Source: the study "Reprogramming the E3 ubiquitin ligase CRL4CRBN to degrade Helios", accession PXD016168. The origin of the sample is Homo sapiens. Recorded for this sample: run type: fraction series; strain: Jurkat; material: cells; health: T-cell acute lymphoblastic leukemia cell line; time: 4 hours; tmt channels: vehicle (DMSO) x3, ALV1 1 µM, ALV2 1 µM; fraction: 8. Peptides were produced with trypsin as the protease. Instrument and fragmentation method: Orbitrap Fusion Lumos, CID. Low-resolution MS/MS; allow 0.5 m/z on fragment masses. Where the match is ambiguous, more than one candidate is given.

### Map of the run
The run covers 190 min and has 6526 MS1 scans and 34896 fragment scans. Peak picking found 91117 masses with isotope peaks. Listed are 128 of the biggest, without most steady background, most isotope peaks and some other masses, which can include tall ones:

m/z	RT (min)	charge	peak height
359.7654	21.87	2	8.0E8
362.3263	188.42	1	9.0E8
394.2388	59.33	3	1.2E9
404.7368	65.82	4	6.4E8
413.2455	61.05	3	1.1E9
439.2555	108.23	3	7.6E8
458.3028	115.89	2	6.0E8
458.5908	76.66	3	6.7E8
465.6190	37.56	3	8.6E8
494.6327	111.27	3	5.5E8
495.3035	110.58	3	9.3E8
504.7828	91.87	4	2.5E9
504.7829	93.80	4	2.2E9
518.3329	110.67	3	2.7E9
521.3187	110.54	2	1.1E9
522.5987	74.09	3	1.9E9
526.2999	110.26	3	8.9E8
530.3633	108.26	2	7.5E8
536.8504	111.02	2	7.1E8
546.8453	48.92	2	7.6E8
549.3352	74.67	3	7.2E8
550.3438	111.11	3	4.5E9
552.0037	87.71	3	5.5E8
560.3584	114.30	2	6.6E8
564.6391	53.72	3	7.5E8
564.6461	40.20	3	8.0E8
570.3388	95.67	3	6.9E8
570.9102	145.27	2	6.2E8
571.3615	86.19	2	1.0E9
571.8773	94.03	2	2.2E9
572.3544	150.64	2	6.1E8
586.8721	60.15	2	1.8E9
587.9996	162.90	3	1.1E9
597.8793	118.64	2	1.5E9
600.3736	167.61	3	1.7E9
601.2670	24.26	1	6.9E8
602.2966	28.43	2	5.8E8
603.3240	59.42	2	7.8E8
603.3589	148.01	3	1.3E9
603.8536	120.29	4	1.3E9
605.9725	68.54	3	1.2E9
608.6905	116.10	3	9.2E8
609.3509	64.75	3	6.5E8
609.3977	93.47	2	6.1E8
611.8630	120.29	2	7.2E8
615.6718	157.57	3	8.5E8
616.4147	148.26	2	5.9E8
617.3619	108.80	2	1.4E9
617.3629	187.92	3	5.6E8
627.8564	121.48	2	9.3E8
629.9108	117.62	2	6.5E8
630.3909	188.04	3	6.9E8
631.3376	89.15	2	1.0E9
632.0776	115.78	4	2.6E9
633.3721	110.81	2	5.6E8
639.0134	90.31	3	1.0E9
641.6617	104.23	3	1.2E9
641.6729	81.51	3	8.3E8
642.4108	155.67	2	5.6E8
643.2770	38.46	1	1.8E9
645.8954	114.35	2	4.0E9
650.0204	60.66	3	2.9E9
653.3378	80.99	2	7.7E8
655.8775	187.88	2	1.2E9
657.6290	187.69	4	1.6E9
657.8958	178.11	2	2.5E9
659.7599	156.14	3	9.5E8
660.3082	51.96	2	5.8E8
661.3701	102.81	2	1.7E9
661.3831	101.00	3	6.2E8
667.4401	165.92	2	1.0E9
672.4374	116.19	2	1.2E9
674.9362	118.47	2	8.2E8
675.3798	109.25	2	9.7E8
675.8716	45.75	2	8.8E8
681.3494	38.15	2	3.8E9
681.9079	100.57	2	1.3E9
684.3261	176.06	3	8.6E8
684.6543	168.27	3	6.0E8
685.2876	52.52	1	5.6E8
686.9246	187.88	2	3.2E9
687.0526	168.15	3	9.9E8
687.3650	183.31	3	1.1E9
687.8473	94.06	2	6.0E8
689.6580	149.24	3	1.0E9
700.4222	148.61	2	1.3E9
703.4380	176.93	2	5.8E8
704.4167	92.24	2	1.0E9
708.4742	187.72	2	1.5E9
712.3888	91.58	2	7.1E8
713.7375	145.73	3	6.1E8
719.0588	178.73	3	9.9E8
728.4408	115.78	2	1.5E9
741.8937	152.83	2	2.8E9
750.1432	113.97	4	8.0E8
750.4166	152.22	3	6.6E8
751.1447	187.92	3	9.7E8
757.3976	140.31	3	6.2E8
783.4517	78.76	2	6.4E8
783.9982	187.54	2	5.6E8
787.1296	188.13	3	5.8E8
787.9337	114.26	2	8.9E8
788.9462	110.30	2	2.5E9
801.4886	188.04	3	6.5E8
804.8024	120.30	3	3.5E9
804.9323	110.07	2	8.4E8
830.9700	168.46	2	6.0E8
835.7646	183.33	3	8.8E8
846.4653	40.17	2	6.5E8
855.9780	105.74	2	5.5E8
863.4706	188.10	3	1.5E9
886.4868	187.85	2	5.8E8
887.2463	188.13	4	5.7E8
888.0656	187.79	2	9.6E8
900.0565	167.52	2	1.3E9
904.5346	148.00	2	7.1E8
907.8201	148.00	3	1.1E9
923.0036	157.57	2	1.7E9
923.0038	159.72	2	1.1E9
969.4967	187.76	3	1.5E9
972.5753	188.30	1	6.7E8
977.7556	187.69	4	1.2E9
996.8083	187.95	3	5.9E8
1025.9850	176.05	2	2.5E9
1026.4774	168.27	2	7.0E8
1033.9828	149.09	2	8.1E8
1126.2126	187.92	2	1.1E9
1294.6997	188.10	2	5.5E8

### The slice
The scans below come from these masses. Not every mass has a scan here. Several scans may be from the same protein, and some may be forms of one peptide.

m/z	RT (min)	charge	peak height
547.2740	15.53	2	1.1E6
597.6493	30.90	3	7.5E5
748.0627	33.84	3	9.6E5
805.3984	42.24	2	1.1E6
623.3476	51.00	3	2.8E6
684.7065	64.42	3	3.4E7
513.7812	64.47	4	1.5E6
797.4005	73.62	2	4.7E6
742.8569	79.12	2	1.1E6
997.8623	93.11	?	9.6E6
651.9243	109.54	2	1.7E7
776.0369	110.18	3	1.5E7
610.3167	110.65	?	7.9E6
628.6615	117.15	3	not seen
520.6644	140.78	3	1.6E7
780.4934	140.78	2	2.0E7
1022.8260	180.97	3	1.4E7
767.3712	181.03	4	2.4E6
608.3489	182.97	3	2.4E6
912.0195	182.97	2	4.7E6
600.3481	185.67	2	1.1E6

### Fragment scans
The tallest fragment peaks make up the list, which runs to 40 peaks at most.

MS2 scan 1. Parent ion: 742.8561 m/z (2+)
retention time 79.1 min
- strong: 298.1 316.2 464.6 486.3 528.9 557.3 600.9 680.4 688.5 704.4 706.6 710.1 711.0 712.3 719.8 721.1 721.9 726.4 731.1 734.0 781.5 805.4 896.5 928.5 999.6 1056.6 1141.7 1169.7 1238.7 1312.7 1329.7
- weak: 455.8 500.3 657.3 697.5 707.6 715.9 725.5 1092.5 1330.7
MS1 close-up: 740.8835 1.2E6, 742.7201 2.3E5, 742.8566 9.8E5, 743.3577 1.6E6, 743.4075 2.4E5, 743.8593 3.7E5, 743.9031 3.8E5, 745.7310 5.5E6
Suggested sequence: [TMT6plex]-YATDTFAGLC[Carbamidomethyl]H 99%
Fragment ions: 298.1 y2-H2O, 316.2 y2, 486.3 y4, 557.3 y5, 680.4 b4, 704.4 y6, 734.0 precursor-H2O^2, 781.5 b5, 805.4 y7, 928.5 b6, 999.6 b7, 1056.6 b8, 1092.5 y10, 1141.7 a9, 1169.7 b9, 1329.7 b10, 1330.7 b10 iso1

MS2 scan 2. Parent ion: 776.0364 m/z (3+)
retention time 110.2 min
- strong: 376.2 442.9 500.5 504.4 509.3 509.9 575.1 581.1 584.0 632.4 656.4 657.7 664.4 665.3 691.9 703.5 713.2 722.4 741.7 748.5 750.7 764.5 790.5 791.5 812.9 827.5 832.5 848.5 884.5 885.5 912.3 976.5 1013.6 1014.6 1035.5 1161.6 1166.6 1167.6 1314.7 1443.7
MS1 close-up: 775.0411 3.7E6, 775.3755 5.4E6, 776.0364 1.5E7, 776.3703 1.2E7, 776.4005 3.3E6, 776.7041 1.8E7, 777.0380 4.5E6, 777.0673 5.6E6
Suggested sequence: [TMT6plex]-EC[Carbamidomethyl]GTLGSTMFEGYC[Carbamidomethyl]QK[TMT6plex] 99%
Fragment ions: 376.2 y1, 442.9 y5^2, 504.4 y2, 509.3 b8-H2O^2, 575.1 b9-H2O^2, 581.1 y7^2, 584.0 b9^2, 657.7 b10^2, 664.4 y3, 665.3 y3 iso1, 750.7 b12^2, 790.5 b5, 827.5 y4, 884.5 y5, 885.5 y5 iso1, 912.3 b14^2, 1013.6 y6, 1035.5 b8, 1166.6 b9

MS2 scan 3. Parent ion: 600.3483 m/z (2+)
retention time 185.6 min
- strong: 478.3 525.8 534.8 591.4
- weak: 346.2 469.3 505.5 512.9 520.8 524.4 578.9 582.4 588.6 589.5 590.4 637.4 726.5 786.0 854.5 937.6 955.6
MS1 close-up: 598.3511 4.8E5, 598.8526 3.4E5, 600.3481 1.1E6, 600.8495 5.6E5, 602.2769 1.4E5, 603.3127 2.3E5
Suggested sequence: [TMT6plex]-GYLYQTLL 90%
Fragment ions: 591.4 precursor-H2O^2, 726.5 b4, 854.5 b5, 937.6 b6-H2O, 955.6 b6

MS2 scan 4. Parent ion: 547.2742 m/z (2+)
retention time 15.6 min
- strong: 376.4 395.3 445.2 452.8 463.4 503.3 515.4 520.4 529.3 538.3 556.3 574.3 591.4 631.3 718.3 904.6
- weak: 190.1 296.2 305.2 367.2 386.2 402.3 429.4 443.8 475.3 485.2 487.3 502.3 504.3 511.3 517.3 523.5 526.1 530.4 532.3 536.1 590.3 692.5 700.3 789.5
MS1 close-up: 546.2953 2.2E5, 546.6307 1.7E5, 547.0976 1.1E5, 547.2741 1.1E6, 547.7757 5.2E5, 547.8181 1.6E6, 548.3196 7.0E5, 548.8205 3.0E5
Suggested sequence: [Acetyl]-M[Oxidation]DPTAGSK[TMT6plex] 99%
Fragment ions: 190.1 b1, 296.2 y4^2, 305.2 b2, 376.4 y1, 395.3 y6^2, 402.3 b3, 443.8 y7-H2O^2, 452.8 y7^2, 463.4 y2, 475.3 a4, 485.2 b4-H2O, 502.3 y3-H2O, 503.3 b4, 504.3 b4 iso1, 520.4 y3, 538.3 precursor-H2O^2, 556.3 b5-H2O, 574.3 b5, 591.4 y4, 631.3 b6, 692.5 y5, 700.3 b7-H2O, 718.3 b7, 789.5 y6, 904.6 y7

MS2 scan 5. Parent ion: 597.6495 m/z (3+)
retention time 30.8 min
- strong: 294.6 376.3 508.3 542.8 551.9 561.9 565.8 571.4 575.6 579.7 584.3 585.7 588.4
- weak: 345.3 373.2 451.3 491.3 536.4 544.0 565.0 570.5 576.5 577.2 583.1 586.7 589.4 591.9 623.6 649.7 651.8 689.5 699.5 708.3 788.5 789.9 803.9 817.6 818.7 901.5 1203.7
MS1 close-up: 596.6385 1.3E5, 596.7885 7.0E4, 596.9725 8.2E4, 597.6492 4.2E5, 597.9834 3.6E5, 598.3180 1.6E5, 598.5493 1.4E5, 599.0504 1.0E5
Suggested sequence: [TMT6plex]-HEYELNSTPDK[TMT6plex] 99%
Fragment ions: 294.6 y3^2, 345.3 y4^2, 376.3 y1, 451.3 b5^2, 491.3 y2, 508.3 b6^2, 542.8 b7-H2O^2, 551.9 b7^2, 570.5 y3-H2O, 571.4 y3-NH3, 588.4 y3, 589.4 y3 iso1, 591.9 precursor-H2O^3, 689.5 y4, 699.5 b10-H2O^2, 708.3 b10^2, 788.5 b4, 901.5 b5, 1203.7 b8

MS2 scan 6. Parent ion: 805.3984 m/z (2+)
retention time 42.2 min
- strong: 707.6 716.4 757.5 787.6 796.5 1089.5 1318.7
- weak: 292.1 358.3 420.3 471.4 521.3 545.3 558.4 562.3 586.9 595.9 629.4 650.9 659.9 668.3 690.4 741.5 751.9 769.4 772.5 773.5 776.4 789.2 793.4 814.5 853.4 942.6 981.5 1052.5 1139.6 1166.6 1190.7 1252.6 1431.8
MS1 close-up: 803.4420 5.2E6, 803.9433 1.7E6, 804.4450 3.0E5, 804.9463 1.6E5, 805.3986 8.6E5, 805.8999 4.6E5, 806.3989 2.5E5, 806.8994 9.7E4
Suggested sequence: [TMT6plex]-QLSAQGQM[Oxidation]TQLC[Carbamidomethyl] 99%
Fragment ions: 292.1 y2, 358.3 b1, 420.3 y3, 471.4 b2, 521.3 y4, 558.4 b3, 629.4 b4, 668.3 y5, 757.5 b5, 814.5 b6, 853.4 y7, 942.6 b7, 981.5 y8, 1052.5 y9, 1089.5 b8, 1139.6 y10, 1190.7 b9, 1318.7 b10, 1431.8 b11

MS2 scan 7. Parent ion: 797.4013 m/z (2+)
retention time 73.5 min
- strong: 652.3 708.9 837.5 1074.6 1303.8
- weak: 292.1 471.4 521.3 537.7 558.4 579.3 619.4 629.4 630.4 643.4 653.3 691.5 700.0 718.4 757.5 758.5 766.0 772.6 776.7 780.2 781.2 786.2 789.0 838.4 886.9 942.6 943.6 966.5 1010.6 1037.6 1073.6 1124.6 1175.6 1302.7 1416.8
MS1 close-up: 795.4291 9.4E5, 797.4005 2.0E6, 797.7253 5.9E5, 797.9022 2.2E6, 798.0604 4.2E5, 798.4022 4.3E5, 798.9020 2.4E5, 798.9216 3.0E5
Relative to scan 6, this peptide measures about 15.99 Da lighter. The peaks in common include scan 6's b2, b3, b4, b5, b7, y2 and y4. Moved by the same mass: that scan's b8 to 1073.6, b10 to 1302.7, y5 to 652.3, y7 to 837.5.
Suggested sequence: [TMT6plex]-QLSAQGQMTQLC[Carbamidomethyl] 99%
Fragment ions: 292.1 y2, 471.4 b2, 521.3 y4, 558.4 b3, 629.4 b4, 652.3 y5, 653.3 y5 iso1, 757.5 b5, 837.5 y7, 838.4 y7 iso1, 942.6 b7, 1073.6 b8, 1302.7 b10

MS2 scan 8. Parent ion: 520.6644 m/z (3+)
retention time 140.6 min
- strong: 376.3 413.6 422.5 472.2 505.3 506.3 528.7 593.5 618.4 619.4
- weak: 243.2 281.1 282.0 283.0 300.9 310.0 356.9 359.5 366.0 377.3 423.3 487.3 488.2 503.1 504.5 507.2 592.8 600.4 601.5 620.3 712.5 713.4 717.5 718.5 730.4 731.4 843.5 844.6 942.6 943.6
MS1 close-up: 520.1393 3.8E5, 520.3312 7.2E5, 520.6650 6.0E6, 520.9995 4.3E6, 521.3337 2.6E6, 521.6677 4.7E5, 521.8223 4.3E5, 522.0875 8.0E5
Suggested sequence: [TMT6plex]-NLTATLVLEK[TMT6plex] 99%
Fragment ions: 310.0 y3^2, 359.5 y4^2, 376.3 y1, 377.3 y1 iso1, 422.5 b6^2, 472.2 b7^2, 487.3 y2-H2O, 505.3 y2, 506.3 y2 iso1, 528.7 b8^2, 592.8 b9^2, 618.4 y3, 717.5 y4, 730.4 b5, 843.5 b6, 942.6 b7

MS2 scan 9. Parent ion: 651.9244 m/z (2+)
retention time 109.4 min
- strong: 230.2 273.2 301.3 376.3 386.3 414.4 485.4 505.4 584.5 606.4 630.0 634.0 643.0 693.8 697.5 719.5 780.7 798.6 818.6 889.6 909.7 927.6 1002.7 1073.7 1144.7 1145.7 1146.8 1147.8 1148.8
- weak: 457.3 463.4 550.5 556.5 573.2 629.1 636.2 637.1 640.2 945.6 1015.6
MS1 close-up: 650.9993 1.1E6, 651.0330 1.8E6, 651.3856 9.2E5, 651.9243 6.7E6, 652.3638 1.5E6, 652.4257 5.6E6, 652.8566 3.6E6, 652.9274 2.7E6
Suggested sequence: [TMT6plex]-ALAVLTEK[TMT6plex] 99%
Fragment ions: 273.2 a1, 301.3 b1, 376.3 y1, 386.3 a2, 414.4 b2, 457.3 a3, 485.4 b3, 505.4 y2, 556.5 a4, 584.5 b4, 606.4 y3, 643.0 precursor-H2O^2, 697.5 b5, 719.5 y4, 780.7 b6-H2O, 798.6 b6, 818.6 y5, 889.6 y6, 909.7 b7-H2O, 927.6 b7, 1002.7 y7

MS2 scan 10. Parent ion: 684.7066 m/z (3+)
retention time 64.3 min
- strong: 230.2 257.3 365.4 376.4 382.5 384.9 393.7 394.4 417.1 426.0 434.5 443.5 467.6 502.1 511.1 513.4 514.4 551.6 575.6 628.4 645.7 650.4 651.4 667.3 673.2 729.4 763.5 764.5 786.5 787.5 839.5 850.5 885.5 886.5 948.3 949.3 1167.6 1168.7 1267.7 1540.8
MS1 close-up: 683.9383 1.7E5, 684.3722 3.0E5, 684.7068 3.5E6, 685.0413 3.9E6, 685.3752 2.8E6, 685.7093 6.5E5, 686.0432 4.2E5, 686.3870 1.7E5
Suggested sequence: [TMT6plex]-YSVAISTSEVGTDHK[TMT6plex] 99%
Fragment ions: 257.3 y2^2, 365.4 y4^2 or a1, 376.4 y1, 382.5 b5^2, 393.7 y5^2, 426.0 b6^2, 443.5 y6^2, 467.6 b7-H2O^2, 511.1 b8-H2O^2, 513.4 y2, 514.4 y2 iso1, 551.6 y8^2, 575.6 b9-H2O^2, 628.4 y3, 645.7 y10^2, 650.4 b4, 651.4 b4 iso1, 729.4 y4, 763.5 b5, 786.5 y5, 850.5 b6, 885.5 y6, 1167.6 b9

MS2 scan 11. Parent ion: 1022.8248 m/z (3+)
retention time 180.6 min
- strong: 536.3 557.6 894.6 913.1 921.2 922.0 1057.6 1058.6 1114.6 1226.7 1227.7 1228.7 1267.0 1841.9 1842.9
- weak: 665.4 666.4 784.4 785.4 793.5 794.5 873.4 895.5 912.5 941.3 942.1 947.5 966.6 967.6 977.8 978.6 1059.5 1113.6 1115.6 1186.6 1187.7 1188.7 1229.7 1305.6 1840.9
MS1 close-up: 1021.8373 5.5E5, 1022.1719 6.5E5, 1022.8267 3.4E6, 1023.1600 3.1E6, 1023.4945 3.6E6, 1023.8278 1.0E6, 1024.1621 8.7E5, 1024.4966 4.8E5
Suggested sequence: [TMT6plex]-TVDFC[Carbamidomethyl]NFIPDNSQLEYTQEC[Carbamidomethyl]K[TMT6plex] 99%
Fragment ions: 536.3 y2, 557.6 b7^2, 665.4 y3, 666.4 y3 iso1, 793.5 y4, 894.6 y5, 895.5 y5 iso1, 921.2 y13^2, 941.3 b14^2, 966.6 b6, 967.6 b6 iso1, 977.8 y14^2, 1057.6 y6, 1058.6 y6 iso1, 1113.6 b7, 1186.6 y7, 1226.7 b8, 1305.6 b9-H2O, 1840.9 y13

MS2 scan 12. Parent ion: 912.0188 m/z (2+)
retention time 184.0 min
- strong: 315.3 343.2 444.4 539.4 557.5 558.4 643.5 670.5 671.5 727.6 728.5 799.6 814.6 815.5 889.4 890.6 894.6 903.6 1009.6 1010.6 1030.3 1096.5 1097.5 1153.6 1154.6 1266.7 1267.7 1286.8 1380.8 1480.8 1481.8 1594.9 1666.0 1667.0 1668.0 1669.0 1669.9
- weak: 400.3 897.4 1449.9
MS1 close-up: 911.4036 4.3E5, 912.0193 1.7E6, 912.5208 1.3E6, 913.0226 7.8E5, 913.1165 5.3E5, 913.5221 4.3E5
Suggested sequence: [TMT6plex]-ITILGSPSMGVYLSR 90%
Fragment ions: 315.3 a1, 343.2 b1, 444.4 b2, 539.4 b3-H2O, 557.5 b3, 558.4 b3 iso1, 670.5 b4, 727.6 b5, 728.5 b5 iso1, 814.6 b6, 815.5 b6 iso1, 894.6 y8-H2O or b7-NH3, 1009.6 y9, 1096.5 y10, 1153.6 y11, 1266.7 y12, 1267.7 b11-H2O, 1480.8 y14

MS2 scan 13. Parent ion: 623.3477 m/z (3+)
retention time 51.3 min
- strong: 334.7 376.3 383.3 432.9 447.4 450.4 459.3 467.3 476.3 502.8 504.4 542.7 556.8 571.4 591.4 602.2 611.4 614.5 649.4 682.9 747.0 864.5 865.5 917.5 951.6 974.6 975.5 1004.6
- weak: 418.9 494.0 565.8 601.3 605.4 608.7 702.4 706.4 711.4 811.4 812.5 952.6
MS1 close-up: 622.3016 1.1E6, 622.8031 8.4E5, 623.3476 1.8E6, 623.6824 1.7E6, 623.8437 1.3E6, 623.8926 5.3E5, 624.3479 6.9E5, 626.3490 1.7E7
Suggested sequence: [TMT6plex]-GGNLPPVSPNDSGAK[TMT6plex] 99%
Fragment ions: 376.3 y1, 432.9 b7^2, 447.4 y2, 459.3 y7^2, 467.3 b8-H2O^2, 476.3 b8^2, 502.8 y8^2, 504.4 y3, 571.4 b4, 591.4 y4, 649.4 y11^2, 682.9 b12^2, 702.4 b13-H2O^2, 706.4 y5, 711.4 b13^2, 747.0 b14^2, 864.5 b7, 865.5 b7 iso1, 917.5 y7, 951.6 b8, 952.6 b8 iso1, 1004.6 y8

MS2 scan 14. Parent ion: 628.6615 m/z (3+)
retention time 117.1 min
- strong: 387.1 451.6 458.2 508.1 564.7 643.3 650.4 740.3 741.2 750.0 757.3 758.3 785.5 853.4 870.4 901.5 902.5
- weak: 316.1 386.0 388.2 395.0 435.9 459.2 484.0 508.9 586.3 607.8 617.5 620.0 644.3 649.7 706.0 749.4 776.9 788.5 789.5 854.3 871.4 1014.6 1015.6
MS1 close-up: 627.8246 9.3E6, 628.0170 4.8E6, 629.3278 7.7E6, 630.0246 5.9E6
Suggested sequence: [TMT6plex]-C[Carbamidomethyl]SPTLLLLNGQAAC[Carbamidomethyl]H 99%
Fragment ions: 316.1 y2, 387.1 y3, 388.2 y3 iso1, 435.9 y8^2, 451.6 b6^2, 458.2 y4, 508.1 b7^2, 564.7 b8^2, 586.3 y5, 643.3 y6, 644.3 y6 iso1, 650.4 b10^2, 740.3 y7-NH3 or b12-H2O^2, 749.4 b12^2, 757.3 y7, 788.5 b5, 853.4 y8-NH3, 854.3 y8-NH3 iso1, 870.4 y8, 901.5 b6, 1014.6 b7

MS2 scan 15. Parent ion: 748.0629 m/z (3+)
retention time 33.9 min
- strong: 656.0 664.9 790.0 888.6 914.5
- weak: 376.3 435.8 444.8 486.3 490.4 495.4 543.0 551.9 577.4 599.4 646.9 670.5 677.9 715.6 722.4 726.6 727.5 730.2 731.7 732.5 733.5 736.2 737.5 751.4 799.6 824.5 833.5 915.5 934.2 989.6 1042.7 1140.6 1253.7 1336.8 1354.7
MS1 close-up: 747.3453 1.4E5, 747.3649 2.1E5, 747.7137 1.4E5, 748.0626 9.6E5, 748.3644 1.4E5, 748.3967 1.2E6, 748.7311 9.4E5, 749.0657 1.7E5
Suggested sequence: [TMT6plex]-QQIAEDPELTHSSSNK[TMT6plex] 99%
Fragment ions: 376.3 y1, 444.8 y6^2, 486.3 b2, 490.4 y2, 495.4 y7^2, 551.9 y8^2, 577.4 y3, 599.4 b3, 656.0 y10-H2O^2, 664.9 y10^2, 670.5 b4, 677.9 b10^2, 722.4 y11^2, 737.5 b11-H2O^2, 751.4 y5, 790.0 b12^2, 799.6 b5, 824.5 b13-H2O^2, 833.5 b13^2, 888.6 y6, 914.5 b6, 915.5 b6 iso1, 989.6 y7, 1140.6 b8, 1253.7 b9, 1336.8 b10-H2O, 1354.7 b10

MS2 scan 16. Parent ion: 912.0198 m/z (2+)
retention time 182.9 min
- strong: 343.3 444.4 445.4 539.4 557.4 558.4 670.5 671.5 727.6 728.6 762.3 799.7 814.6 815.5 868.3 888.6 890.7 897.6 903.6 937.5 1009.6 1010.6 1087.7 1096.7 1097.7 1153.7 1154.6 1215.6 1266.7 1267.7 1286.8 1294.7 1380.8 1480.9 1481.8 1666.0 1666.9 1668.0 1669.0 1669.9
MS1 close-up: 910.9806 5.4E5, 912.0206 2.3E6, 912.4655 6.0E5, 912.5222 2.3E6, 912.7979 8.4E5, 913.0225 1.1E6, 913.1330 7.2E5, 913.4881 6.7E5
The same precursor as scan 12. Recurring here: scan 12's b4, b5, b6, y9, y10, y11, y12 and y14.
Suggested sequence: [TMT6plex]-ITILGSPSMGVYLSR 90%
Fragment ions: 343.3 b1, 444.4 b2, 445.4 b2 iso1, 539.4 b3-H2O, 557.4 b3, 558.4 b3 iso1, 670.5 b4, 727.6 b5, 814.6 b6, 1009.6 y9, 1096.7 y10, 1153.7 y11, 1266.7 y12, 1267.7 b11-H2O, 1480.9 y14

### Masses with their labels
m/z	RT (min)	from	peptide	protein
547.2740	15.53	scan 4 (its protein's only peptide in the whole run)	[Acetyl]-M[Oxidation]DPTAGSK[TMT6plex]	MASTL (rests on one peptide)
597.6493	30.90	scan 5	[TMT6plex]-HEYELNSTPDK[TMT6plex]	TASOR
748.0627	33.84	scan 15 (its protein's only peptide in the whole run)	[TMT6plex]-QQIAEDPELTHSSSNK[TMT6plex]	RAB23 (rests on one peptide)
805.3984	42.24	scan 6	[TMT6plex]-QLSAQGQM[Oxidation]TQLC[Carbamidomethyl]	COPS3
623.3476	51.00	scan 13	[TMT6plex]-GGNLPPVSPNDSGAK[TMT6plex]	TASOR
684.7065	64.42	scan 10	[TMT6plex]-YSVAISTSEVGTDHK[TMT6plex]	TASOR
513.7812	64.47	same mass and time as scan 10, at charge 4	[TMT6plex]-YSVAISTSEVGTDHK[TMT6plex]	TASOR
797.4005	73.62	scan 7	[TMT6plex]-QLSAQGQMTQLC[Carbamidomethyl]	COPS3
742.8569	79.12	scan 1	[TMT6plex]-YATDTFAGLC[Carbamidomethyl]H	COPS3
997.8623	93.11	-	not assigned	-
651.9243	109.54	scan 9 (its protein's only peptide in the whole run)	[TMT6plex]-ALAVLTEK[TMT6plex]	GCC1 (rests on one peptide)
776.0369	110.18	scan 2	[TMT6plex]-EC[Carbamidomethyl]GTLGSTMFEGYC[Carbamidomethyl]QK[TMT6plex]	TNFAIP3
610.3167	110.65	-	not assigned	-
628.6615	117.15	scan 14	[TMT6plex]-C[Carbamidomethyl]SPTLLLLNGQAAC[Carbamidomethyl]H	COPE
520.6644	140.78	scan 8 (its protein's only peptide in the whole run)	[TMT6plex]-NLTATLVLEK[TMT6plex]	HAUS1 (rests on one peptide)
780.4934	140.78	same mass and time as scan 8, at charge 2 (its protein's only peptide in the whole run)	[TMT6plex]-NLTATLVLEK[TMT6plex]	HAUS1 (rests on one peptide)
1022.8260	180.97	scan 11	[TMT6plex]-TVDFC[Carbamidomethyl]NFIPDNSQLEYTQEC[Carbamidomethyl]K[TMT6plex]	RMC1
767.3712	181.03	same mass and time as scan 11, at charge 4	[TMT6plex]-TVDFC[Carbamidomethyl]NFIPDNSQLEYTQEC[Carbamidomethyl]K[TMT6plex]	RMC1
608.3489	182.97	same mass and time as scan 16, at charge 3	[TMT6plex]-ITILGSPSMGVYLSR	TASOR
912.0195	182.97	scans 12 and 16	[TMT6plex]-ITILGSPSMGVYLSR	TASOR
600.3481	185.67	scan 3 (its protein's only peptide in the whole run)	[TMT6plex]-GYLYQTLL	UHMK1 (rests on one peptide)

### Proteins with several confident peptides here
- Scans 1, 6 and 7: 2 peptides of COP9 signalosome complex subunit 3 (COPS3, Q9UNS2). These scans cover residues 14-25 and 95-105 of its 423 residues.
- Scans 5, 10, 12, 13 and 16: 4 peptides of Protein TASOR (TASOR, Q9UK61). These scans cover residues 206-220, 812-822, 854-868 and 1096-1110 of its 1670 residues.